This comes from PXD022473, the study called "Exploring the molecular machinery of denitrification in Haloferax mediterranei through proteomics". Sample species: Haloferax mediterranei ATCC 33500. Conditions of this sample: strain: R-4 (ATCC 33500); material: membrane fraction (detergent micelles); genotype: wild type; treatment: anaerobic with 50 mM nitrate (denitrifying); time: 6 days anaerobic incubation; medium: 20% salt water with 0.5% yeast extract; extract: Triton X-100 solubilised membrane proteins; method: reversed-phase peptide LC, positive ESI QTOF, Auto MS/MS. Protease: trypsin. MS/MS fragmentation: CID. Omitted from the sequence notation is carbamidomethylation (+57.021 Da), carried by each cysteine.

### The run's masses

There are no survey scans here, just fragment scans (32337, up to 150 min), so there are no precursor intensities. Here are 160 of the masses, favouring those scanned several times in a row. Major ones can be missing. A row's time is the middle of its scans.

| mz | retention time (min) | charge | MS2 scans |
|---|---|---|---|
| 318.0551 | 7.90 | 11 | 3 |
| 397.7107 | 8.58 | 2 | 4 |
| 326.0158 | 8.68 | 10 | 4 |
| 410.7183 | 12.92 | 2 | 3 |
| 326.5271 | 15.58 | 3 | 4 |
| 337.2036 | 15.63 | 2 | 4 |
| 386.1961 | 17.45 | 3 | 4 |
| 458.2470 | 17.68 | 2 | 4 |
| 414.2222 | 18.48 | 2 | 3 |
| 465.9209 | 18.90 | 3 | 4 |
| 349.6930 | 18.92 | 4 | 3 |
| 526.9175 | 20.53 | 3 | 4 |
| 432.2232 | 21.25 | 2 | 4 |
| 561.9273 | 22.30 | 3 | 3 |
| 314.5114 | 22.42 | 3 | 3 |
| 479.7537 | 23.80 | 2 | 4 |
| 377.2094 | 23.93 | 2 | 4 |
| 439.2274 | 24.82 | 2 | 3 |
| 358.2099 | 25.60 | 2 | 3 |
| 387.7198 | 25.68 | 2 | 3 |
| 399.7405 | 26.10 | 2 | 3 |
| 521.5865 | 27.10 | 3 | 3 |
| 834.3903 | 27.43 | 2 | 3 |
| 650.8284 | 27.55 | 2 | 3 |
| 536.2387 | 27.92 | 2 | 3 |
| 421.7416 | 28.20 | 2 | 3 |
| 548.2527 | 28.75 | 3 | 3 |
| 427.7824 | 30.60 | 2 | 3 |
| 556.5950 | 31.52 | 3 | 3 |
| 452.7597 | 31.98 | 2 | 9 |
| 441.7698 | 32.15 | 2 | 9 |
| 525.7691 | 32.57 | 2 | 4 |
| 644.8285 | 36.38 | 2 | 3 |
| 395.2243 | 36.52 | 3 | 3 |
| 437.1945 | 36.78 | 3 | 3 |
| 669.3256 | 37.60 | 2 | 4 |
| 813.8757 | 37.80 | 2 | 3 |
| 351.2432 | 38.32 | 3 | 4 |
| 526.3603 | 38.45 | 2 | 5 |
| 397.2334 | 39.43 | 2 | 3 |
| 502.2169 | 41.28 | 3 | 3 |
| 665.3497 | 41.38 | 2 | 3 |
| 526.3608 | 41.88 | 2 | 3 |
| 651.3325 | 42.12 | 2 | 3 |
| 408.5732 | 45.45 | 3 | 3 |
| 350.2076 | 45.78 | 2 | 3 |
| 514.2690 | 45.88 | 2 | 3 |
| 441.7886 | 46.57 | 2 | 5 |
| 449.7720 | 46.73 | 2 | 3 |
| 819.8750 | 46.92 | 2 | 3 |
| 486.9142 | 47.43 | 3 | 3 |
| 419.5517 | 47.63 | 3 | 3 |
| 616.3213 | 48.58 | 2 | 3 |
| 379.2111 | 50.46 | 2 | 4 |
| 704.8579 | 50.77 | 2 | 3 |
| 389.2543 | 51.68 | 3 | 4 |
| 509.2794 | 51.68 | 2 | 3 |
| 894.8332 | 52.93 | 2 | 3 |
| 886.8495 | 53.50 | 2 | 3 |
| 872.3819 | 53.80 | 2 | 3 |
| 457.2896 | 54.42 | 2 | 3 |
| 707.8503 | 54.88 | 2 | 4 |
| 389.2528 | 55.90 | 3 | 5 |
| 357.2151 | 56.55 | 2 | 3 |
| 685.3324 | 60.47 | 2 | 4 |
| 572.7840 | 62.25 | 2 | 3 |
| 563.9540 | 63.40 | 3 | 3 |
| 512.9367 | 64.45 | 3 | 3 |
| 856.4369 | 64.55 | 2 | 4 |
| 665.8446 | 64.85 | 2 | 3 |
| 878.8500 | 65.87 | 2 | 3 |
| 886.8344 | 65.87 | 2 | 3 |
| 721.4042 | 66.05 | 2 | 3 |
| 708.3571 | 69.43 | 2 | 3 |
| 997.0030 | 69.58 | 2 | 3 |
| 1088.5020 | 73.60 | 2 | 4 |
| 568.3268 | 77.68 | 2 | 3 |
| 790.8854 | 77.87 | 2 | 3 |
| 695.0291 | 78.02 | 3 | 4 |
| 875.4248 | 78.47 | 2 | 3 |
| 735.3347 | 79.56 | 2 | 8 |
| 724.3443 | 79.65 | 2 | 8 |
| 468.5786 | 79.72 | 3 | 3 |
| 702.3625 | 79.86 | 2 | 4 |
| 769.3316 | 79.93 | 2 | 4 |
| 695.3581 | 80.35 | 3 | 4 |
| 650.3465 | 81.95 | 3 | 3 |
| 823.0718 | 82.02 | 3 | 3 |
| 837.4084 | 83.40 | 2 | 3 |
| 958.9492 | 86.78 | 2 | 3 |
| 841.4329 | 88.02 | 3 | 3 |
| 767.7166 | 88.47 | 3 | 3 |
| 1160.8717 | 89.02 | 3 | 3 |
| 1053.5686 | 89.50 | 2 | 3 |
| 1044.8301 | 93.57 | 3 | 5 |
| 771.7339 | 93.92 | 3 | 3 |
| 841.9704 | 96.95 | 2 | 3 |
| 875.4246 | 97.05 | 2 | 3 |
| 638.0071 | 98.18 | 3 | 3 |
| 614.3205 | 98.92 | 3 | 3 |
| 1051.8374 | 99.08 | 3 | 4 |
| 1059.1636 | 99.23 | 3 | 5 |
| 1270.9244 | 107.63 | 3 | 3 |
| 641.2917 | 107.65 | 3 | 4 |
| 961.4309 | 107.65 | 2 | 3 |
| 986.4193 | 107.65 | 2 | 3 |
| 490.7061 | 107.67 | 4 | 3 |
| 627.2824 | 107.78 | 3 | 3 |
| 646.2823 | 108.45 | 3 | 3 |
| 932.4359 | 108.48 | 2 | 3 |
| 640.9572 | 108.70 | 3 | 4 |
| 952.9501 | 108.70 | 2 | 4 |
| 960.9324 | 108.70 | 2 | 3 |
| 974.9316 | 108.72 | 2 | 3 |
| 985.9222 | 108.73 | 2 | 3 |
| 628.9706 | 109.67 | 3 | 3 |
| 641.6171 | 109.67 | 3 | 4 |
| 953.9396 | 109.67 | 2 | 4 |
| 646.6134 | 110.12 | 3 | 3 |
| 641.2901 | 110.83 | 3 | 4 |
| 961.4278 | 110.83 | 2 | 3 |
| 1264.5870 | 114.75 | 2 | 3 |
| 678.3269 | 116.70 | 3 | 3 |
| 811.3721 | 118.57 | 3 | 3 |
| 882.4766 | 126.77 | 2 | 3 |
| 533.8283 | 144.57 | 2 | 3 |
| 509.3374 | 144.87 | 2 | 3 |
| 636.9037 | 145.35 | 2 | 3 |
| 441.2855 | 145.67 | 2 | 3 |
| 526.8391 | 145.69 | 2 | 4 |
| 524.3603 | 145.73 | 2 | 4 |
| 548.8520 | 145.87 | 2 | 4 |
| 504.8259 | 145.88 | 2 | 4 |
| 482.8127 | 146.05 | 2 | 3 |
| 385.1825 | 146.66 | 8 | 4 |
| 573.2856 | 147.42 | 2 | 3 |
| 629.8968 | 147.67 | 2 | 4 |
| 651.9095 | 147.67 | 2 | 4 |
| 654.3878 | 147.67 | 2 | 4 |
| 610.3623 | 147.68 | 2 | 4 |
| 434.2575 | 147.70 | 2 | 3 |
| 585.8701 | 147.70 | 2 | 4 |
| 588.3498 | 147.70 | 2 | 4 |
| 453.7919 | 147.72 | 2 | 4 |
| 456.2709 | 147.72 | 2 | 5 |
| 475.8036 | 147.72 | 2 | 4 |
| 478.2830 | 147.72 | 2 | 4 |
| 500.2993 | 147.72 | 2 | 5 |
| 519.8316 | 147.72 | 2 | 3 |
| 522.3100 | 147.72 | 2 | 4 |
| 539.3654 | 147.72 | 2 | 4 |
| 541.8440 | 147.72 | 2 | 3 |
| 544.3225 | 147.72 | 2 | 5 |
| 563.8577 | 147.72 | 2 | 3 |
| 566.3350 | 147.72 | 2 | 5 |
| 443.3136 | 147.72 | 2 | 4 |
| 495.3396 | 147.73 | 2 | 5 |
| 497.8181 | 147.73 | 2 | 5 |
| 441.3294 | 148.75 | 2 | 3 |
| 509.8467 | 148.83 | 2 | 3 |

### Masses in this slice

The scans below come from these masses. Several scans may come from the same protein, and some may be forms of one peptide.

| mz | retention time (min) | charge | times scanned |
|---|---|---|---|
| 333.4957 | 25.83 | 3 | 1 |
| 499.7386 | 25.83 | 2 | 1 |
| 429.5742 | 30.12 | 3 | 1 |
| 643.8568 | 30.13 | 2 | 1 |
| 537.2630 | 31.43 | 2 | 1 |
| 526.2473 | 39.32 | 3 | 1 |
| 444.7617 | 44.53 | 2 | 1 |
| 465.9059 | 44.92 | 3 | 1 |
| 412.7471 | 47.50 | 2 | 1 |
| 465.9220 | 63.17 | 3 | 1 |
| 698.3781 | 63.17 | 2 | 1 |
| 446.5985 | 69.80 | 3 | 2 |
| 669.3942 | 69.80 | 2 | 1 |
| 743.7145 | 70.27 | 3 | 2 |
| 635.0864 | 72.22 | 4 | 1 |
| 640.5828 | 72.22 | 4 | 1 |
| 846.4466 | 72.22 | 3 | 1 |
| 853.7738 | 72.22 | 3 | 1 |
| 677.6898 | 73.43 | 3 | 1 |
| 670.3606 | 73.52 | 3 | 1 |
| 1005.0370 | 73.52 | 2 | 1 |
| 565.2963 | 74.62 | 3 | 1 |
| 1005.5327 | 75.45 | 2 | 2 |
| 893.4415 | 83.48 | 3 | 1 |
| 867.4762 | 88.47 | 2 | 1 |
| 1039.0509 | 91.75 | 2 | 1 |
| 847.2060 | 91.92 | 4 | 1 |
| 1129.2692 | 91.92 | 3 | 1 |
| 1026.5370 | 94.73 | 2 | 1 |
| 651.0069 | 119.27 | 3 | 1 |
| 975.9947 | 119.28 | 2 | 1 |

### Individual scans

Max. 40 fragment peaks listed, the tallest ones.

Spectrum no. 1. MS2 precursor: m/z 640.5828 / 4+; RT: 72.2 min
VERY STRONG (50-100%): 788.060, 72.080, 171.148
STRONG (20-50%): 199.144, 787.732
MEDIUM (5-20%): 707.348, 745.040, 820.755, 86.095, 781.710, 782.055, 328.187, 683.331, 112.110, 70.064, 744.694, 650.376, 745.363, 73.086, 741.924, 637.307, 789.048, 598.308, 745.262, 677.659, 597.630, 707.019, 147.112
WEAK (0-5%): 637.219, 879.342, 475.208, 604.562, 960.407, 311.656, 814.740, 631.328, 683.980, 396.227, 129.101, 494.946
Identified fragments:
m/z 147.112: y1+ +K
m/z 741.924: y14++
m/z 494.946: y14+++
m/z 597.630: y17+++ +GND(na)
m/z 683.331: y19+++ +EQ
m/z 707.019: y20+++ +A
m/z 787.732: y22+++ +EL
m/z 820.755: y23+++ +V
m/z 199.144: b2+ +VV
m/z 328.187: b3+ +E
m/z 129.101: y1-H2O+
m/z 171.148: a2+
m/z 70.064: imm(P)
m/z 72.080: imm(V)
m/z 86.095: imm(L/I)
ID: VVELAEQGNDPSQIGLALRDEGVK plus a sodium ion in place of a proton (+21.982 Da), site not determined (35%)

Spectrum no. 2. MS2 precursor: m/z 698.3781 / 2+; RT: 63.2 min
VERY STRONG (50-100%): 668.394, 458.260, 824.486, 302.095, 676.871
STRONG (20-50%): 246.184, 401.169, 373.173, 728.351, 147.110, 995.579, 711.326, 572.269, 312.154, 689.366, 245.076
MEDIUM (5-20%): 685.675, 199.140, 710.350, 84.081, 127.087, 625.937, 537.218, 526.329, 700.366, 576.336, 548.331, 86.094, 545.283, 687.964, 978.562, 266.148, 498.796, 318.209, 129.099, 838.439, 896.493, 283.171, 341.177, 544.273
Identified fragments:
m/z 147.110: y1+ +K
m/z 246.184: y2+ +V
m/z 458.260: y4+ +PD
m/z 668.394: y6+ +PI
m/z 824.486: y8+ +GV
m/z 995.579: y9+ +K(carb)
m/z 576.336: y11++ +GV
m/z 245.076: b2+ +DE
m/z 302.095: b3+ +G
m/z 401.169: b4+ +V
m/z 572.269: b5+ +K(carb)
m/z 728.351: b7+ +GV
m/z 978.562: y9-NH3+
m/z 710.350: b7-H2O+
m/z 711.326: b7-NH3+
m/z 373.173: a4+
m/z 544.273: a5+
m/z 689.366: p-H2O++
m/z 312.154: internal-PDV
m/z 84.081: imm(K-NH3)
m/z 86.094: imm(L/I)
ID: DEGVK(carb)GVPIPDVK (90%)

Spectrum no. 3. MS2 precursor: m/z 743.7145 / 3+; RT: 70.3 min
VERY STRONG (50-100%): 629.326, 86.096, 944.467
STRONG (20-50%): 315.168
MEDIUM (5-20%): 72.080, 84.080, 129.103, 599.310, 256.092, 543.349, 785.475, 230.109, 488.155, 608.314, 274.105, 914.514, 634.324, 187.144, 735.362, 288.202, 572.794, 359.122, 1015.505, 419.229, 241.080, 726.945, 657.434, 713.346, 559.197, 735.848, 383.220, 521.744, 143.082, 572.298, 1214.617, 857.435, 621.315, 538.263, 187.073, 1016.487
Identified fragments:
m/z 288.202: y2+ +LR
m/z 629.326: y5+ +PED
m/z 315.168: y5++
m/z 857.435: y7+ +DL
m/z 944.467: y8+ +S
m/z 1015.505: y9+ +A
m/z 543.349: b5+
m/z 785.475: b7+ +LE
m/z 914.514: b8+ +E
m/z 572.298: b10++ +ND
m/z 1214.617: b11+ +A
m/z 634.324: b12-H2O++
m/z 735.362: b14-H2O++
m/z 735.848: b14-NH3++
m/z 143.082: internal-AA
m/z 256.092: internal-ASD-H2O
m/z 274.105: internal-ASD
m/z 359.122: internal-END
m/z 72.080: imm(V)
m/z 84.080: imm(K-NH3)
m/z 86.096: imm(L/I)
m/z 572.794: b10++ iso1
ID: KVTTILEENDAASDLPEDLR (90%)

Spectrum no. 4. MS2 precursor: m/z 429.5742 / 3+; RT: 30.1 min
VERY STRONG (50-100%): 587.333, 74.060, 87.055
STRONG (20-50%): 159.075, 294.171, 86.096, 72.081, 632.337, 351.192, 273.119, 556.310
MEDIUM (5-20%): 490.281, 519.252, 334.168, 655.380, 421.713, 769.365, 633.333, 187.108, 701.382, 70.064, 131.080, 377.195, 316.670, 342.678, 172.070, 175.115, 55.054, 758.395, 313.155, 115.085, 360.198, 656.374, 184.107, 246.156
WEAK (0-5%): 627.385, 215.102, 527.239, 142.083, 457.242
Identified fragments:
m/z 519.252: y5+
m/z 632.337: y6+ +I
m/z 316.670: y6++
m/z 457.242: b4+
m/z 556.310: b5+ +V
m/z 655.380: b6+ +V
m/z 627.385: a6+
m/z 72.081: imm(V)
m/z 74.060: imm(T)
m/z 86.096: imm(L/I)
m/z 87.055: imm(N)
ID: KVDNVVIGEGTR (90%)
Likely co-fragmented peptide: TGNPLMAR, charge 2, m/z 430.23; its peaks: b2+ 159.075, y2+ 246.156, b3+ 273.119, y3+ 377.195, y4+ 490.281, y5+ 587.333, y6+ 701.382, y7+ 758.395

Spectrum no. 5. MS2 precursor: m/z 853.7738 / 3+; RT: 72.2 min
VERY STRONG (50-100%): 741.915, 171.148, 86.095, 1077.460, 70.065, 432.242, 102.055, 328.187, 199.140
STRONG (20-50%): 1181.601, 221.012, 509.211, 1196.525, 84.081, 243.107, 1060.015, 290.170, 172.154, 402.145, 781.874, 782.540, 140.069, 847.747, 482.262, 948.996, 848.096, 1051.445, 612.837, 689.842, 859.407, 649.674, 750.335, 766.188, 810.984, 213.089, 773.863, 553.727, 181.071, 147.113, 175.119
Identified fragments:
m/z 147.113: y1+ +K
m/z 432.242: y4+ +EGV
m/z 741.915: y14++
m/z 948.996: y18++
m/z 1060.015: y20++ +AE(na)
m/z 199.140: b2+ +VV
m/z 328.187: b3+ +E
m/z 171.148: a2+
m/z 848.096: p-NH3+++
m/z 70.065: imm(P)
m/z 84.081: imm(K-NH3)
m/z 86.095: imm(L/I)
m/z 102.055: imm(E)
ID: VVELAEQGNDPSQIGLALRDEGVK with a sodium ion in place of a proton (+21.982 Da); the site is not settled (40%)

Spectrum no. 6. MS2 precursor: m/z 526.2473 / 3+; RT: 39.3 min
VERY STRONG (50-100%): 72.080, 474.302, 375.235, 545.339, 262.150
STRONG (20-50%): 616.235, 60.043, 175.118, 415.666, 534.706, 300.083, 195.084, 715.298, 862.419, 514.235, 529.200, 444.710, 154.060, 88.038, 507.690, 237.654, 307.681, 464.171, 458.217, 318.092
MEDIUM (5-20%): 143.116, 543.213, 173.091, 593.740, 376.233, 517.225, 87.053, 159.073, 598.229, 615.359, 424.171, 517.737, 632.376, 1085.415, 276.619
Identified fragments:
m/z 175.118: y1+ +R
m/z 262.150: y2+ +S
m/z 375.235: y3+ +I
m/z 474.302: y4+ +V
m/z 237.654: y4++
m/z 545.339: y5+ +A
m/z 632.376: y6+ +S
m/z 862.419: y8+ +DD
m/z 616.235: b5+
m/z 715.298: b6+ +V
m/z 415.666: b7++ +D
m/z 307.681: y6-H2O++
m/z 598.229: b5-H2O+
m/z 464.171: b8-H2O++
m/z 507.690: b9-H2O++
m/z 1085.415: b10-H2O+
m/z 543.213: b10-H2O++
m/z 300.083: internal-DDS-H2O
m/z 318.092: internal-DDS
m/z 60.043: imm(S)
m/z 72.080: imm(V)
m/z 88.038: imm(D)
ID: EHGYEVDDSAVISR (99%)

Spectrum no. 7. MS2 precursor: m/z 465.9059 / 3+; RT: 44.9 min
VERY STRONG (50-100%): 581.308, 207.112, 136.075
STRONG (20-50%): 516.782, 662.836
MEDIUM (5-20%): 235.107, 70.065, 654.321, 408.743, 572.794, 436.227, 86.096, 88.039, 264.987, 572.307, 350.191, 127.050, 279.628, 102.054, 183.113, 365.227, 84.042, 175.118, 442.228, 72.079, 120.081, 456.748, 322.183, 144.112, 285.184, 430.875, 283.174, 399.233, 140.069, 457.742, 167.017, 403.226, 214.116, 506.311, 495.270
Identified fragments:
m/z 175.118: y1+ +R
m/z 322.183: y2+ +F
m/z 506.311: y4+ +AI
m/z 408.743: y7++ +RGP
m/z 516.782: y9++ +TD
m/z 581.308: y10++ +E
m/z 662.836: y11++ +Y
m/z 442.228: y11+++
m/z 235.107: b2+ +AY
m/z 457.742: y8-NH3++
m/z 572.307: y10-H2O++
m/z 572.794: y10-NH3++
m/z 654.321: y11-NH3++
m/z 207.112: a2+
m/z 70.065: imm(P)
m/z 86.096: imm(L/I)
m/z 88.039: imm(D)
m/z 102.054: imm(E)
m/z 120.081: imm(F)
m/z 136.075: imm(Y)
ID: AYETDRGPAIFR (99%)

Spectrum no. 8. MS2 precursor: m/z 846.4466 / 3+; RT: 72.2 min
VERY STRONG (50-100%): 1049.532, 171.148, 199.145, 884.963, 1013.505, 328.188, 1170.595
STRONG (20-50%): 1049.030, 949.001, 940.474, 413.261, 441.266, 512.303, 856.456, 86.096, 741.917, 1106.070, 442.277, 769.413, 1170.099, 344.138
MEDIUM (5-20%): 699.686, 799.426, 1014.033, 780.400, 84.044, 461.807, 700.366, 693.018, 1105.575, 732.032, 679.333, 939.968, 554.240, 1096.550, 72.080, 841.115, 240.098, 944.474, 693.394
Identified fragments:
m/z 693.394: y13++
m/z 741.917: y14++ +P
m/z 799.426: y15++ +D
m/z 856.456: y16++ +N
m/z 884.963: y17++ +G
m/z 949.001: y18++ +Q
m/z 1013.505: y19++ +E
m/z 1049.030: y20++ +A
m/z 1105.575: y21++ +L
m/z 1170.099: y22++ +E
m/z 780.400: y22+++
m/z 199.145: b2+ +VV
m/z 328.188: b3+ +E
m/z 441.266: b4+ +L
m/z 512.303: b5+ +A
m/z 769.413: b7+ +EQ
m/z 940.474: b9+ +GN
m/z 1096.550: y21-H2O++
m/z 171.148: a2+
m/z 72.080: imm(V)
m/z 84.044: imm(E-H2O)
m/z 86.096: imm(L/I)
m/z 1049.532: y20++ iso1
m/z 1106.070: y21++ iso1
m/z 1170.595: y22++ iso1
ID: VVELAEQGNDPSQIGLALRDEGVK (90%)

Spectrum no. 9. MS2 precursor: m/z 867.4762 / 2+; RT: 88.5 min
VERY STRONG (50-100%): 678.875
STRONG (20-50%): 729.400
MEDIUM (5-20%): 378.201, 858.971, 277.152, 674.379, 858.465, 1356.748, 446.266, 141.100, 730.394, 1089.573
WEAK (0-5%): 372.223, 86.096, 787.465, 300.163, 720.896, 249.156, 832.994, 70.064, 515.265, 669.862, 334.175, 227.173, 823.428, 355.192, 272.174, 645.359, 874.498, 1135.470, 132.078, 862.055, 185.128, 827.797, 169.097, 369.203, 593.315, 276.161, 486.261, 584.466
Identified fragments:
m/z 446.266: y4+
m/z 674.379: y6+ +LD
m/z 787.465: y7+ +I
m/z 874.498: y8+ +S
m/z 1089.573: y10+ +SQ
m/z 1356.748: y13+ +PGL
m/z 678.875: y13++
m/z 729.400: y14++ +T
m/z 277.152: b2+ +IY
m/z 378.201: b3+ +T
m/z 645.359: b6+ +PGL
m/z 372.223: y3-NH3+
m/z 669.862: y13-H2O++
m/z 249.156: a2+
m/z 858.465: p-H2O++
m/z 227.173: internal-IL
m/z 70.064: imm(P)
m/z 86.096: imm(L/I)
m/z 858.971: p-H2O++ iso1
ID: IYTPGLSQSILDGITR (90%)

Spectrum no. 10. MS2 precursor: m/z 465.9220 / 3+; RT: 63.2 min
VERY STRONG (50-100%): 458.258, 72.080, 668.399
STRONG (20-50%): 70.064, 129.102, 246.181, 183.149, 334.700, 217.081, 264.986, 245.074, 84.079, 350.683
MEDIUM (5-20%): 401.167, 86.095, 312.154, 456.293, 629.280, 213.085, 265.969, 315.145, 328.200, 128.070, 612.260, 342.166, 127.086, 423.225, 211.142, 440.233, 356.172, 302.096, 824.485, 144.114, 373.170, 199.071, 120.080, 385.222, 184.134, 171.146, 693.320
Same neutral mass as scan 2, in a different charge state and at about the same time. The peaks in common include that scan's b2+, b3+, b4+, y2+, y4+, y6+ and y8+.
Identified fragments:
m/z 246.181: y2+ +VK
m/z 458.258: y4+ +PD
m/z 668.399: y6+ +PI
m/z 334.700: y6++
m/z 824.485: y8+ +GV
m/z 245.074: b2+ +DE
m/z 302.096: b3+ +G
m/z 401.167: b4+ +V
m/z 629.280: b6+ +K(carb)G
m/z 315.145: b6++
m/z 129.102: y1-H2O+
m/z 612.260: b6-NH3+
m/z 356.172: b7-NH3++
m/z 217.081: a2+
m/z 373.170: a4+
m/z 183.149: internal-PI-CO
m/z 211.142: internal-PI
m/z 213.085: internal-PD
m/z 312.154: internal-PDV
m/z 70.064: imm(P)
m/z 72.080: imm(V)
m/z 84.079: imm(K-NH3)
m/z 86.095: imm(L/I)
ID: DEGVK(carb)GVPIPDVK (90%)

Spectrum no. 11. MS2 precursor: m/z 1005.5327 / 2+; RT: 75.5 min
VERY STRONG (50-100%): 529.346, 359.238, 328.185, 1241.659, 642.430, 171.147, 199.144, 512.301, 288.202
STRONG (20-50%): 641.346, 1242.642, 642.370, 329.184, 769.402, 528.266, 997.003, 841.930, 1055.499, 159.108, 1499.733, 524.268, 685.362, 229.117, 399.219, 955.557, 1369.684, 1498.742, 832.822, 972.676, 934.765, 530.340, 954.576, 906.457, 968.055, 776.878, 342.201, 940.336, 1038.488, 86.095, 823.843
Against scan 8, this peptide measures about 527.27 Da lighter. The peaks in common include scan 8's b2+, b3+, b5+ and b7+. Moved by the same mass, divided by the ion's charge: scan 8's y18++ to 685.362 (y13++ here), y21++ to 841.930 (y16++ here), y22++ to 906.457 (y17++ here).
Identified fragments:
m/z 288.202: y2+ +LR
m/z 359.238: y3+ +A
m/z 529.346: y5+ +GL
m/z 642.430: y6+ +I
m/z 955.557: y9+ +PSQ(deam)
m/z 1241.659: y12+ +GND
m/z 1369.684: y13+ +Q
m/z 685.362: y13++
m/z 1498.742: y14+ +E
m/z 841.930: y16++ +LA
m/z 906.457: y17++ +E
m/z 199.144: b2+ +VV
m/z 328.185: b3+ +E
m/z 512.301: b5+ +LA
m/z 641.346: b6+ +E
m/z 769.402: b7+ +Q
m/z 1055.499: b10+ +GND
m/z 776.878: y15-NH3++
m/z 1038.488: b10-NH3+
m/z 171.147: a2+
m/z 997.003: p-NH3++
m/z 229.117: internal-VE
m/z 342.201: internal-VEL
m/z 86.095: imm(L/I)
m/z 1499.733: y14+ iso1
ID: VVELAEQGNDPSQ(deam)IGLALR (80%); VVELAEQGN(deam)DPSQIGLALR (10%)
The doubt is over which residue is modified.

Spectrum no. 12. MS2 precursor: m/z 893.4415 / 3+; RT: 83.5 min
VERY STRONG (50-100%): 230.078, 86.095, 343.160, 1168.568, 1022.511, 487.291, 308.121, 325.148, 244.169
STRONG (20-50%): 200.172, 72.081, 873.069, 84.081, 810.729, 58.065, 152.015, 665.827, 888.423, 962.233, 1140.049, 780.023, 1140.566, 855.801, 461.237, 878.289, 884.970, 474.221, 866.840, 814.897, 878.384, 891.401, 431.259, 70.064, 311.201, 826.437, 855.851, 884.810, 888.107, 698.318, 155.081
Identified fragments:
m/z 244.169: y2+ +PK
m/z 487.291: y5+ +GVS
m/z 1022.511: y10+
m/z 1140.049: y20++
m/z 1168.568: y21++ +G
m/z 230.078: b2+ +ND
m/z 343.160: b3+ +L
m/z 665.827: b12++
m/z 325.148: b3-H2O+
m/z 70.064: imm(P)
m/z 72.081: imm(V)
m/z 84.081: imm(K-NH3)
m/z 86.095: imm(L/I)
ID: NDLGGCYIRPIAYYGYDSLGVSPK (90%)

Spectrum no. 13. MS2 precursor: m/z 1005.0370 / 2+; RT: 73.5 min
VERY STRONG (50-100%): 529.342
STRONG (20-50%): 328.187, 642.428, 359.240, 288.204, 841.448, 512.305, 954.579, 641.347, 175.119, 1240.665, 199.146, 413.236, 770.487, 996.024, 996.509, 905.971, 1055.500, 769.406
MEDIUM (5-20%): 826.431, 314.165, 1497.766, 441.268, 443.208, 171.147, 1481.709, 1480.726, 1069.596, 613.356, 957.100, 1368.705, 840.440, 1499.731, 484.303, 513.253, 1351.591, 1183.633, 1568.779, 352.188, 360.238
Relative to scan 8, the neutral mass is about 528.26 Da lighter. Shared peaks include that scan's b2+, b3+, b4+, b5+ and b7+. Shifted by that mass, divided by the ion's charge: that scan's y21++ to 841.448 (y16++ here), y22++ to 905.971 (y17++ here).
Identified fragments:
m/z 175.119: y1+ +R
m/z 288.204: y2+ +L
m/z 359.240: y3+ +A
m/z 529.342: y5+ +GL
m/z 642.428: y6+ +I
m/z 770.487: y7+ +Q
m/z 954.579: y9+ +PS
m/z 1069.596: y10+ +D
m/z 1183.633: y11+ +N
m/z 1240.665: y12+ +G
m/z 1368.705: y13+ +Q
m/z 1497.766: y14+ +E
m/z 1568.779: y15+ +A
m/z 841.448: y16++ +L
m/z 905.971: y17++ +E
m/z 199.146: b2+ +VV
m/z 328.187: b3+ +E
m/z 441.268: b4+ +L
m/z 512.305: b5+ +A
m/z 641.347: b6+ +E
m/z 769.406: b7+ +Q
m/z 826.431: b8+ +G
m/z 1055.500: b10+ +ND
m/z 1480.726: b14+
m/z 171.147: a2+
m/z 613.356: a6+
m/z 996.024: p-H2O++
m/z 996.509: p-NH3++
m/z 413.236: internal-VELA
ID: VVELAEQGNDPSQIGLALR (99%)

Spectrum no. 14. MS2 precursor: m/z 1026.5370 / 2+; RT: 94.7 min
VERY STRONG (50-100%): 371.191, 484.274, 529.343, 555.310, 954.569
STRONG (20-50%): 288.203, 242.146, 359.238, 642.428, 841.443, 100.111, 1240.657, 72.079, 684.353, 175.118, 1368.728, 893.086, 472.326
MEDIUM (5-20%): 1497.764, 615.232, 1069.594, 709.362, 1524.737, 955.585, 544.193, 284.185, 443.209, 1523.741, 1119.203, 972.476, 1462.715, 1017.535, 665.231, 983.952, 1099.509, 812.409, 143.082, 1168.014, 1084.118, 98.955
Compared with scan 13, the neutral mass is about 43.00 Da heavier. The peaks in common include that scan's y5+, y6+, y9+, y10+, y12+, y13+, y14+ and y16++. Shifted by that mass: that scan's b2+ to 242.146, b3+ to 371.191, b4+ to 484.274, b5+ to 555.310, b6+ to 684.353.
Identified fragments:
m/z 175.118: y1+ +R
m/z 288.203: y2+ +L
m/z 359.238: y3+ +A
m/z 472.326: y4+ +L
m/z 529.343: y5+ +G
m/z 642.428: y6+ +I
m/z 954.569: y9+ +PSQ
m/z 1069.594: y10+ +D
m/z 1240.657: y12+ +GN
m/z 1368.728: y13+ +Q
m/z 1497.764: y14+ +E
m/z 841.443: y16++ +LA
m/z 143.082: b1+ +(carb)-V
m/z 242.146: b2+ +V
m/z 371.191: b3+ +E
m/z 484.274: b4+ +L
m/z 555.310: b5+ +A
m/z 684.353: b6+ +E
m/z 812.409: b7+ +Q
m/z 1523.741: b14+
m/z 1017.535: p-H2O++
m/z 443.209: internal-ELAE
m/z 72.079: imm(V)
m/z 1524.737: b14+ iso1
ID: (carb)-VVELAEQGNDPSQIGLALR (90%)

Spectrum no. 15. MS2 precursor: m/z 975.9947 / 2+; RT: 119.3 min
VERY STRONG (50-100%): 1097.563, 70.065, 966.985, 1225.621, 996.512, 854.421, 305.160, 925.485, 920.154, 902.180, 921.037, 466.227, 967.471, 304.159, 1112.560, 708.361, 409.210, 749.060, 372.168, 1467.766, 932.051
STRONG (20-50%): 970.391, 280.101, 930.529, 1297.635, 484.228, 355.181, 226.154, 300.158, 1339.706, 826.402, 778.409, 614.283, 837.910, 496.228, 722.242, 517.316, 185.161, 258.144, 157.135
Identified fragments:
m/z 304.159: y2+ +ER
m/z 778.409: y6+
m/z 925.485: y7+ +F
m/z 996.512: y8+ +A
m/z 1097.563: y9+ +T
m/z 1225.621: y10+ +Q
m/z 1467.766: y12+ +EL
m/z 854.421: b8+
m/z 466.227: b5-H2O+
m/z 708.361: b7-H2O+
m/z 226.154: a3+
m/z 966.985: p-H2O++
m/z 967.471: p-NH3++
m/z 70.065: imm(P)
ID: GPVTEELQTAFFDLVER (90%)

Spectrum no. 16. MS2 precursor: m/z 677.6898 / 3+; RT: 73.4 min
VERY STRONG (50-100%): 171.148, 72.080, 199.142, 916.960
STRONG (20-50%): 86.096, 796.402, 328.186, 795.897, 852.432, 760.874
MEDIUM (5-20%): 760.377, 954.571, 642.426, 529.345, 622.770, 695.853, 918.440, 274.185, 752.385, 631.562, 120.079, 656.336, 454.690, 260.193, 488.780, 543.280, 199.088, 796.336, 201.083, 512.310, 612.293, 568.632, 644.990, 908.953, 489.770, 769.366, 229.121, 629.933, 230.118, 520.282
Identified fragments:
m/z 529.345: y5+
m/z 642.426: y6+ +I
m/z 954.571: y9+ +PSQ
m/z 695.853: y13++
m/z 760.377: y14++ +E
m/z 795.897: y15++ +A
m/z 852.432: y16++ +L
m/z 916.960: y17++ +E
m/z 199.142: b2+ +VV
m/z 328.186: b3+ +E
m/z 512.310: b5+ +LA
m/z 752.385: b7-NH3+
m/z 171.148: a2+
m/z 72.080: imm(V)
m/z 86.096: imm(L/I)
m/z 760.874: y14++ iso1
m/z 796.402: y15++ iso1
ID: VVELAEQGNDPSQIGLALR, carrying a sodium ion in place of a proton (+21.982 Da) at an undetermined site (40%)

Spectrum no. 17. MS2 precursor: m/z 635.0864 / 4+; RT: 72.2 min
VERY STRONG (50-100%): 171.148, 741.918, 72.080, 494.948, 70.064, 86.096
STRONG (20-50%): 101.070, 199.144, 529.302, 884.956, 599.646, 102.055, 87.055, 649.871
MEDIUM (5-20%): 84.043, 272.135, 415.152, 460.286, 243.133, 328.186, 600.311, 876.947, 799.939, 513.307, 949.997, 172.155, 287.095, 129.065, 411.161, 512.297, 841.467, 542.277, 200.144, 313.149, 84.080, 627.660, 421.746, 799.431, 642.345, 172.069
The same neutral mass as scan 8, at another charge and at about the same time. Shared peaks include that scan's b2+, b3+, y14++, y15++ and y17++.
Identified fragments:
m/z 529.302: y10++
m/z 649.871: y12++ +QI
m/z 741.918: y14++ +PS
m/z 494.948: y14+++
m/z 799.431: y15++ +D
m/z 884.956: y17++ +GN
m/z 199.144: b2+ +VV
m/z 328.186: b3+ +E
m/z 171.148: a2+
m/z 243.133: internal-EL
m/z 272.135: internal-RD
m/z 287.095: internal-GND
m/z 313.149: internal-PSQ
m/z 70.064: imm(P)
m/z 72.080: imm(V)
m/z 84.043: imm(E-H2O)
m/z 84.080: imm(K-NH3)
m/z 86.096: imm(L/I)
m/z 87.055: imm(N)
m/z 101.070: imm(Q)
m/z 102.055: imm(E)
m/z 799.939: y15++ iso1
ID: VVELAEQGNDPSQIGLALRDEGVK (90%)

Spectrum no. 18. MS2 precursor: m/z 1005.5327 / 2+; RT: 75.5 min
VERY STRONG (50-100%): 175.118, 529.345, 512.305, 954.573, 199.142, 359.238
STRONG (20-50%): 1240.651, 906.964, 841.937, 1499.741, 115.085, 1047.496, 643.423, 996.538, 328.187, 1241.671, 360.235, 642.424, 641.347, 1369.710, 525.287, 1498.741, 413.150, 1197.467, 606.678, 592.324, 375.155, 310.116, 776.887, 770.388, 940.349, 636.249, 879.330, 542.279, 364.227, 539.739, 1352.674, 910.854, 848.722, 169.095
Relative to scan 13, this peptide measures about 0.99 Da heavier. The peaks in common include that scan's b5+, b6+, y1+, y3+, y5+, y6+, y9+ and y12+. Shifted by that mass, divided by the ion's charge: that scan's b7+ to 770.388, y13+ to 1369.710, y14+ to 1498.741, y16++ to 841.937.
Identified fragments:
m/z 175.118: y1+ +R
m/z 359.238: y3+ +AL
m/z 529.345: y5+ +GL
m/z 642.424: y6+ +I
m/z 954.573: y9+ +PSQ
m/z 592.324: y11++ +ND
m/z 1240.651: y12+ +G
m/z 1369.710: y13+ +Q(deam)
m/z 1498.741: y14+ +E
m/z 841.937: y16++ +LA
m/z 199.142: b2+ +VV
m/z 328.187: b3+ +E
m/z 512.305: b5+ +LA
m/z 641.347: b6+ +E
m/z 770.388: b7+ +Q(deam)
m/z 1352.674: y13-NH3+
m/z 776.887: y15-NH3++
m/z 996.538: p-H2O++
m/z 1499.741: y14+ iso1
ID: VVELAEQ(deam)GNDPSQIGLALR (98%)

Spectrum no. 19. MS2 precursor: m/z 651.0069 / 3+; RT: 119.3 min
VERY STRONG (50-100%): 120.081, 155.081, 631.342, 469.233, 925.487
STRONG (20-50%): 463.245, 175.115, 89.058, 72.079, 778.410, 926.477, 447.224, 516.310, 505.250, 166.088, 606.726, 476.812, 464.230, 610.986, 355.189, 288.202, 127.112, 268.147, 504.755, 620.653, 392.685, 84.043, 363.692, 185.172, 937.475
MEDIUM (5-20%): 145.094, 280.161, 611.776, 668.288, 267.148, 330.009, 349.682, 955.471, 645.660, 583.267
Identified fragments:
m/z 175.115: y1+ +R
m/z 516.310: y4+ +LVE
m/z 631.342: y5+ +D
m/z 778.410: y6+ +F
m/z 925.487: y7+ +F
m/z 463.245: y7++
m/z 155.081: b2+ +GP
m/z 955.471: b9+
m/z 937.475: b9-H2O+
m/z 72.079: imm(V)
m/z 120.081: imm(F)
ID: GPVTEELQTAFFDLVER (90%)

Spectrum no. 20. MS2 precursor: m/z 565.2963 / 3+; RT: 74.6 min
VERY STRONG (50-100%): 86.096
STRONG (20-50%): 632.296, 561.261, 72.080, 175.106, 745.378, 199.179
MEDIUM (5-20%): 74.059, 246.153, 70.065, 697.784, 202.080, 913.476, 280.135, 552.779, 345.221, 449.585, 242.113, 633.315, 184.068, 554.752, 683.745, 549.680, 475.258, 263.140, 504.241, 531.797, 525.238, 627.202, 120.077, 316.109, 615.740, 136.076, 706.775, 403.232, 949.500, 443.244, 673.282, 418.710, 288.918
Identified fragments:
m/z 246.153: y2+ +AR
m/z 504.241: y4+ +EE
m/z 561.261: y5+ +G
m/z 632.296: y6+ +A
m/z 745.378: y7+ +L
m/z 949.500: b9+
m/z 242.113: b3-H2O+
m/z 74.059: a1+
m/z 175.106: a2+
m/z 202.080: internal-NS
m/z 263.140: internal-YV
m/z 72.080: imm(V)
m/z 86.096: imm(L/I)
m/z 136.076: imm(Y)
ID: TTGLYVNSLLAGEEAR (90%)

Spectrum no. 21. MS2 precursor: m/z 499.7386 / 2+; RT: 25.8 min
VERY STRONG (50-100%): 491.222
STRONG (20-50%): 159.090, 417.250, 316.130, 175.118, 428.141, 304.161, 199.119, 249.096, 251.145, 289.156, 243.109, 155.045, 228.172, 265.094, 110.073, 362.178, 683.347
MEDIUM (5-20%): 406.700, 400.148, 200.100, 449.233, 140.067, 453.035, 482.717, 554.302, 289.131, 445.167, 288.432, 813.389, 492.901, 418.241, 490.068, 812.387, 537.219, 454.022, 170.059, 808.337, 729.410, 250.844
Identified fragments:
m/z 175.118: y1+ +R
m/z 304.161: y2+ +E
m/z 417.250: y3+ +L
m/z 554.302: y4+ +H
m/z 683.347: y5+ +E
m/z 812.387: y6+ +E
m/z 406.700: y6++
m/z 316.130: b2+ +WE
m/z 445.167: b3+ +E
m/z 491.222: p-NH3++
m/z 110.073: imm(H)
m/z 159.090: imm(W)
ID: WEEHLER (99%)

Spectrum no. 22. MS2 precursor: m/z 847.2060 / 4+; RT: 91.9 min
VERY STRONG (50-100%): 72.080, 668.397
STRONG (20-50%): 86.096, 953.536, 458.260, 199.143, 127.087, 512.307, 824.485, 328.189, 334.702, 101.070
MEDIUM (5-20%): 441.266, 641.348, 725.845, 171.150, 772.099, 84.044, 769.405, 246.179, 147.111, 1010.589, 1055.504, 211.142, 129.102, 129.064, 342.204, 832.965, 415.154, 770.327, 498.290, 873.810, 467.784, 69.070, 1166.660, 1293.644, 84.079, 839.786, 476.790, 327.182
Identified fragments:
m/z 147.111: y1+ +K
m/z 246.179: y2+ +V
m/z 458.260: y4+ +PD
m/z 668.397: y6+ +PI
m/z 334.702: y6++
m/z 824.485: y8+ +GV
m/z 498.290: y9++ +K(carb)
m/z 832.965: y15++
m/z 953.536: y18++ +GLA
m/z 199.143: b2+ +VV
m/z 328.189: b3+ +E
m/z 441.266: b4+ +L
m/z 512.307: b5+ +A
m/z 641.348: b6+ +E
m/z 769.405: b7+ +Q
m/z 1055.504: b10+ +GND
m/z 129.102: y1-H2O+
m/z 171.150: a2+
m/z 211.142: internal-PI
m/z 342.204: internal-VEL
m/z 415.154: internal-QGND
m/z 72.080: imm(V)
m/z 84.044: imm(E-H2O)
m/z 84.079: imm(K-NH3)
m/z 86.096: imm(L/I)
m/z 101.070: imm(Q)
ID: VVELAEQGNDPSQIGLALRDEGVK(carb)GVPIPDVK (35%)

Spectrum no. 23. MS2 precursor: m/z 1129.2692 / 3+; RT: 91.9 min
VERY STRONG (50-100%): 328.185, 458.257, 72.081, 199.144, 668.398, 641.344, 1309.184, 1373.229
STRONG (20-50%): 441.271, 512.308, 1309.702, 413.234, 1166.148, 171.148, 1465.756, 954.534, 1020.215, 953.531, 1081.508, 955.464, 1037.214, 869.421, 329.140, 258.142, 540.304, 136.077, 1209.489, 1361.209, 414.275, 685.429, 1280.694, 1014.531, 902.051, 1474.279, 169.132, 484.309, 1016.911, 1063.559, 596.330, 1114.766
Identified fragments: none made
ID: unidentified

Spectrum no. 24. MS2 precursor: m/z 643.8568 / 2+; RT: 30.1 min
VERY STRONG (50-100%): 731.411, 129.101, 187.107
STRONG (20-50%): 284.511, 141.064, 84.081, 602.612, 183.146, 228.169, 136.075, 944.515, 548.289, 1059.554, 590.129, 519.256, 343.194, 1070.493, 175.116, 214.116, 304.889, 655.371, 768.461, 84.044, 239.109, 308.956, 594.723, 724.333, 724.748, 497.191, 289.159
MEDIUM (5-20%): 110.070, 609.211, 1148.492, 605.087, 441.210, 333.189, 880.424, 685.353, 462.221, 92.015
Identified fragments:
m/z 175.116: y1+ +R
m/z 333.189: y3+ +GT
m/z 519.256: y5+ +GE
m/z 731.411: y7+ +VI
m/z 944.515: y9+ +NV
m/z 1059.554: y10+ +D
m/z 228.169: b2+ +KV
m/z 343.194: b3+ +D
m/z 655.371: b6+ +NVV
m/z 768.461: b7+ +I
m/z 548.289: b11-NH3++
m/z 84.044: imm(E-H2O)
m/z 84.081: imm(K-NH3)
ID: KVDNVVIGEGTR (99%)

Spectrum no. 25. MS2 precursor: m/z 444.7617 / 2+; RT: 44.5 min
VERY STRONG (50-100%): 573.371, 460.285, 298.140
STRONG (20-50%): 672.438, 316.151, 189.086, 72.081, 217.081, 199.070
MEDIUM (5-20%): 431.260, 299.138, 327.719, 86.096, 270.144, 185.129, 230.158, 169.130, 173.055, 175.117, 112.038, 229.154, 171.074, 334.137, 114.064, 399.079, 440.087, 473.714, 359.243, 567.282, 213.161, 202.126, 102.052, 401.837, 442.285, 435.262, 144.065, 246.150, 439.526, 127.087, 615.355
Identified fragments:
m/z 175.117: y1+ +R
m/z 359.243: y3+ +LA
m/z 460.285: y4+ +T
m/z 573.371: y5+ +I
m/z 672.438: y6+ +V
m/z 217.081: b2+ +DT
m/z 316.151: b3+ +V
m/z 442.285: y4-H2O+
m/z 327.719: y6-H2O++
m/z 199.070: b2-H2O+
m/z 298.140: b3-H2O+
m/z 189.086: a2+
m/z 185.129: internal-LA
m/z 213.161: internal-VI
m/z 72.081: imm(V)
m/z 86.096: imm(L/I)
ID: DTVITLAR (99%)

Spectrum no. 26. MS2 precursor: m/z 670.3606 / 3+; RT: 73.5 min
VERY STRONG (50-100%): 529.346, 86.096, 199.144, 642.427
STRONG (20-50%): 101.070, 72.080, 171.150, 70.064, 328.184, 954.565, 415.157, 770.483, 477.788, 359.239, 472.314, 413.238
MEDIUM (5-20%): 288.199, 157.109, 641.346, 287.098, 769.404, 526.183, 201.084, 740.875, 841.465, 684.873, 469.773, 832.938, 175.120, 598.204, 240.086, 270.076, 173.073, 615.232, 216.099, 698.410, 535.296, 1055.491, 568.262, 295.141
Same neutral mass as scan 13, in a different charge state and at about the same time. The peaks in common include scan 13's b10+, y1+, y2+, y3+, y5+, y6+, y7+ and y9+.
Identified fragments:
m/z 175.120: y1+ +R
m/z 288.199: y2+ +L
m/z 359.239: y3+ +A
m/z 472.314: y4+ +L
m/z 529.346: y5+ +G
m/z 642.427: y6+ +I
m/z 770.483: y7+ +Q
m/z 954.565: y9+ +PS
m/z 477.788: y9++
m/z 535.296: y10++ +D
m/z 684.873: y13++ +QGN
m/z 199.144: b2+ +VV
m/z 328.184: b3+ +E
m/z 641.346: b6+ +LAE
m/z 769.404: b7+ +Q
m/z 1055.491: b10+ +GND
m/z 157.109: y1-H2O+
m/z 740.875: y14-NH3++
m/z 832.938: y16-NH3++
m/z 171.150: a2+
m/z 201.084: internal-AE
m/z 216.099: internal-SQ
m/z 287.098: internal-GND
m/z 413.238: internal-VELA
m/z 415.157: internal-QGND
m/z 70.064: imm(P)
m/z 72.080: imm(V)
m/z 86.096: imm(L/I)
m/z 101.070: imm(Q)
ID: VVELAEQGNDPSQIGLALR (99%)

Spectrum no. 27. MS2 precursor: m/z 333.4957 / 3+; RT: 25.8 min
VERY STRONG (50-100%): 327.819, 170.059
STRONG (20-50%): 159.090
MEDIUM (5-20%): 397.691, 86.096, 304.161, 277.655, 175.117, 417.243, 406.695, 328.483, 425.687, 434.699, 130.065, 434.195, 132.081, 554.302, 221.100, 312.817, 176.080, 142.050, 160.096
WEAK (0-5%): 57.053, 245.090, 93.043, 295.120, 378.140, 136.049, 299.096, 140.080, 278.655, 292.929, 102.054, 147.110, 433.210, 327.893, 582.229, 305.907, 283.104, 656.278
Same neutral mass as scan 21, at another charge and at about the same time. Recurring here: scan 21's y1+, y2+, y3+, y4+ and y6++.
Identified fragments:
m/z 175.117: y1+ +R
m/z 304.161: y2+ +E
m/z 417.243: y3+ +L
m/z 554.302: y4+ +H
m/z 277.655: y4++
m/z 406.695: y6++ +EE
m/z 582.229: b4+
m/z 397.691: y6-H2O++
m/z 327.819: p-NH3+++
m/z 86.096: imm(L/I)
m/z 102.054: imm(E)
m/z 159.090: imm(W)
m/z 160.096: imm(W) iso1
ID: WEEHLER (99%)

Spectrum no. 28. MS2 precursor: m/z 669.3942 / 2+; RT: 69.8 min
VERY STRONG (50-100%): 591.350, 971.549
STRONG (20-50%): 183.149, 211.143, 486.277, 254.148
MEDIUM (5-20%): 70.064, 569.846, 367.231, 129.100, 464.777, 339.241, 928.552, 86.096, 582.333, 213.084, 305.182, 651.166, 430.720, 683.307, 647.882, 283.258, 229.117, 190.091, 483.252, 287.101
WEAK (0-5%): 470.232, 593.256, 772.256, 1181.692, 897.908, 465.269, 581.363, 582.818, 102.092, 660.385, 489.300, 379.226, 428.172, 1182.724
Identified fragments:
m/z 305.182: y3+ +TGK
m/z 489.300: y5+ +LA
m/z 971.549: y9+
m/z 486.277: y9++
m/z 1181.692: y11+ +PI
m/z 591.350: y11++
m/z 254.148: b3+ +GVP
m/z 367.231: b4+ +I
m/z 582.333: y11-H2O++
m/z 129.100: a2+
m/z 660.385: p-H2O++
m/z 183.149: internal-PI-CO
m/z 211.143: internal-PI
m/z 213.084: internal-PD
m/z 483.252: internal-PDVK(carb)
m/z 70.064: imm(P)
m/z 86.096: imm(L/I)
ID: GVPIPDVK(carb)LATGK (40%)

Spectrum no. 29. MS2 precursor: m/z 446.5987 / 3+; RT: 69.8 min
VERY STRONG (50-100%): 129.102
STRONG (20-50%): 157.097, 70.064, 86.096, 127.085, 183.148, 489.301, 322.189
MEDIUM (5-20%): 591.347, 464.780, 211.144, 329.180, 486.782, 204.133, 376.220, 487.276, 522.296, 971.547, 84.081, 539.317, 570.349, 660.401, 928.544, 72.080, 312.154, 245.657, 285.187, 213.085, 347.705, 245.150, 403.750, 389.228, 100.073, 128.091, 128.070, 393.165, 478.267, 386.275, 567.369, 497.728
Identified fragments:
m/z 204.133: y2+ +GK
m/z 376.220: y4+ +AT
m/z 489.301: y5+ +L
m/z 660.401: y6+ +K(carb)
m/z 971.547: y9+ +PDV
m/z 591.347: y11++ +PI
m/z 157.097: b2+ +GV
m/z 322.189: y6-NH3++
m/z 129.102: a2+
m/z 183.148: internal-PI-CO
m/z 211.144: internal-PI
m/z 213.085: internal-PD
m/z 312.154: internal-PDV
m/z 70.064: imm(P)
m/z 72.080: imm(V)
m/z 84.081: imm(K-NH3)
m/z 86.096: imm(L/I)
ID: GVPIPDVK(carb)LATGK (90%)

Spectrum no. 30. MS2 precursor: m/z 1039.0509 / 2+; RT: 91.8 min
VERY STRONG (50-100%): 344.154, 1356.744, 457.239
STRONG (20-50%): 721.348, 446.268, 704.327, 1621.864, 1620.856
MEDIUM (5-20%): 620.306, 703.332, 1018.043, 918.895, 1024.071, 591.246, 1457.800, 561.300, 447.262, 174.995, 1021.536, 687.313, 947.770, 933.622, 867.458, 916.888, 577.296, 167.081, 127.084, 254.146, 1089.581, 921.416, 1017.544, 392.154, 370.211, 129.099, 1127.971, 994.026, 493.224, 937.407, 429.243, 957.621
Identified fragments:
m/z 446.268: y4+
m/z 561.300: y5+ +D
m/z 1089.581: y10+
m/z 1356.744: y13+ +PGL
m/z 1457.800: y14+ +T
m/z 1620.856: y15+ +Y
m/z 344.154: b3+ +(carb)-DGK
m/z 457.239: b4+ +I
m/z 620.306: b5+ +Y
m/z 721.348: b6+ +T
m/z 429.243: y4-NH3+
m/z 703.332: b6-H2O+
m/z 704.327: b6-NH3+
m/z 1621.864: y15+ iso1
ID: (carb)-DGKIYTPGLSQSILDGITR (30%); DGK(carb)IYTPGLSQSILDGITR (5%)
The doubt is over which residue is modified.

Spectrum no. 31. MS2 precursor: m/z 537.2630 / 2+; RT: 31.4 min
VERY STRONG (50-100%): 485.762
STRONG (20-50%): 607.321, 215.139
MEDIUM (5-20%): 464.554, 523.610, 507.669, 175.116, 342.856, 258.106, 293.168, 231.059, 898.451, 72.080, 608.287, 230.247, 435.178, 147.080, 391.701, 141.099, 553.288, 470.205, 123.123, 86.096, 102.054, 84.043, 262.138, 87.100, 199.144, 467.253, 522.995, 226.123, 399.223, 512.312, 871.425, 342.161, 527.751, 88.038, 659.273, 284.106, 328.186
Identified fragments:
m/z 199.144: b2+ +VV
m/z 328.186: b3+ +E
m/z 512.312: b5+ +LA
m/z 231.059: y2-NH3+
m/z 72.080: imm(V)
m/z 86.096: imm(L/I)
m/z 88.038: imm(D)
m/z 102.054: imm(E)
ID: VVELAEQGND (40%)

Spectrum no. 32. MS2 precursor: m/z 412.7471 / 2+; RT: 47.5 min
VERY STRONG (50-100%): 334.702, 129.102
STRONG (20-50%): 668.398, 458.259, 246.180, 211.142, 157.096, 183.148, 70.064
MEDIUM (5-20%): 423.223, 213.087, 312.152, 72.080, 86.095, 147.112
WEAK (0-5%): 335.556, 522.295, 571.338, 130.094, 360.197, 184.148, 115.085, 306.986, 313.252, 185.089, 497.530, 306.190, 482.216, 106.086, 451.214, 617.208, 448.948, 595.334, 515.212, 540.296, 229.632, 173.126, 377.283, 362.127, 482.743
Compared with scan 29, the neutral mass is about 513.29 Da lighter. Shared peaks include scan 29's b2+. Moved by the same mass, divided by the ion's charge: scan 29's y6+ to 147.112 (y1+ here), y9+ to 458.259 (y4+ here), y11++ to 334.702 (y6++ here).
Identified fragments:
m/z 147.112: y1+ +K
m/z 246.180: y2+ +V
m/z 458.259: y4+ +PD
m/z 229.632: y4++
m/z 571.338: y5+ +I
m/z 668.398: y6+ +P
m/z 334.702: y6++
m/z 157.096: b2+ +GV
m/z 129.102: a2+
m/z 183.148: internal-PI-CO
m/z 185.089: internal-PD-CO
m/z 211.142: internal-PI
m/z 213.087: internal-PD
m/z 312.152: internal-PDV
m/z 423.223: internal-PIPD
m/z 70.064: imm(P)
m/z 72.080: imm(V)
m/z 86.095: imm(L/I)
ID: GVPIPDVK (98%)

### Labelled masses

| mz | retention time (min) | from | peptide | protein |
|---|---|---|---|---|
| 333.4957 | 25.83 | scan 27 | WEEHLER | ilvE2 |
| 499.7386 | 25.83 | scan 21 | WEEHLER | ilvE2 |
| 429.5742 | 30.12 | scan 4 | KVDNVVIGEGTR | ilvE2 |
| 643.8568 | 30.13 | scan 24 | KVDNVVIGEGTR | ilvE2 |
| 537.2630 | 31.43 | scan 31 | VVELAEQGND (only a guess) | rps15P, if the peptide is right |
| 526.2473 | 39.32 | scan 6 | EHGYEVDDSAVISR | ilvE2 |
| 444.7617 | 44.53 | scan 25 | DTVITLAR | ilvE2 |
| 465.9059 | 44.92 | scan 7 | AYETDRGPAIFR | ilvE2 |
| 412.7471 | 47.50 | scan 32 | GVPIPDVK | rps15P |
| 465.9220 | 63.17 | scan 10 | DEGVK(carb)GVPIPDVK | rps15P |
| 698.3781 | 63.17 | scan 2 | DEGVK(carb)GVPIPDVK | rps15P |
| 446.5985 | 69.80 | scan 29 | GVPIPDVK(carb)LATGK | rps15P |
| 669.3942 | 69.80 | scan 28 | GVPIPDVK(carb)LATGK (only a guess) | rps15P, if the peptide is right |
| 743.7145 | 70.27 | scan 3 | KVTTILEENDAASDLPEDLR | rps15P |
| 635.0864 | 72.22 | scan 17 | VVELAEQGNDPSQIGLALRDEGVK | rps15P |
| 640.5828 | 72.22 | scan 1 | VVELAEQGNDPSQIGLALRDEGVK and a sodium ion in place of a proton (+21.982 Da), position not fixed by the fragments (only a guess) | rps15P, if the peptide is right |
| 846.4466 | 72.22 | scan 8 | VVELAEQGNDPSQIGLALRDEGVK | rps15P |
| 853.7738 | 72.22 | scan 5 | VVELAEQGNDPSQIGLALRDEGVK with a sodium ion in place of a proton (+21.982 Da) (unlocalised) (only a guess) | rps15P, if the peptide is right |
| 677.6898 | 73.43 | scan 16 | VVELAEQGNDPSQIGLALR with a sodium ion in place of a proton (+21.982 Da); the site is not settled (only a guess) | rps15P, if the peptide is right |
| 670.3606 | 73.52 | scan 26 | VVELAEQGNDPSQIGLALR | rps15P |
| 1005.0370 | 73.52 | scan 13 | VVELAEQGNDPSQIGLALR | rps15P |
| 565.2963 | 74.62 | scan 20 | TTGLYVNSLLAGEEAR | ilvE2 |
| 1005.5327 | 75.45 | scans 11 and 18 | VVELAEQ(deam)GNDPSQIGLALR | rps15P |
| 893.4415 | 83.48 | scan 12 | NDLGGCYIRPIAYYGYDSLGVSPK | ilvE2 |
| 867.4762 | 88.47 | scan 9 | IYTPGLSQSILDGITR | ilvE2 |
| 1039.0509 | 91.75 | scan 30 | (carb)-DGKIYTPGLSQSILDGITR (only a guess) | ilvE2, if the peptide is right |
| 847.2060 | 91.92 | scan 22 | VVELAEQGNDPSQIGLALRDEGVK(carb)GVPIPDVK (only a guess) | rps15P, if the peptide is right |
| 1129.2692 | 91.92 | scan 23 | unknown | - |
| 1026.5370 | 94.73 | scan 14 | (carb)-VVELAEQGNDPSQIGLALR | rps15P |
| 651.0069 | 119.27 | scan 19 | GPVTEELQTAFFDLVER | ilvE2 |
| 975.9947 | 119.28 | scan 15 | GPVTEELQTAFFDLVER | ilvE2 |

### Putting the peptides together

- Scans 2, 3, 8, 10, 11, 13, 14, 17, 18, 26, 29 and 32: 6 peptides of Small ribosomal subunit protein uS15 (rps15P, I3R3R6). These scans cover residues 37-93 of its 155 residues. Scans 1, 5, 16, 22, 28 and 31 may belong here too.
- Scans 4, 6, 7, 9, 12, 15, 19, 20, 21, 24, 25 and 27: 9 peptides of Branched-chain-amino-acid aminotransferase (ilvE2, I3R1E3). These scans cover residues 44-62, 92-115, 162-177, 209-246 and 269-297 of its 312 residues. Scan 30 may belong here too.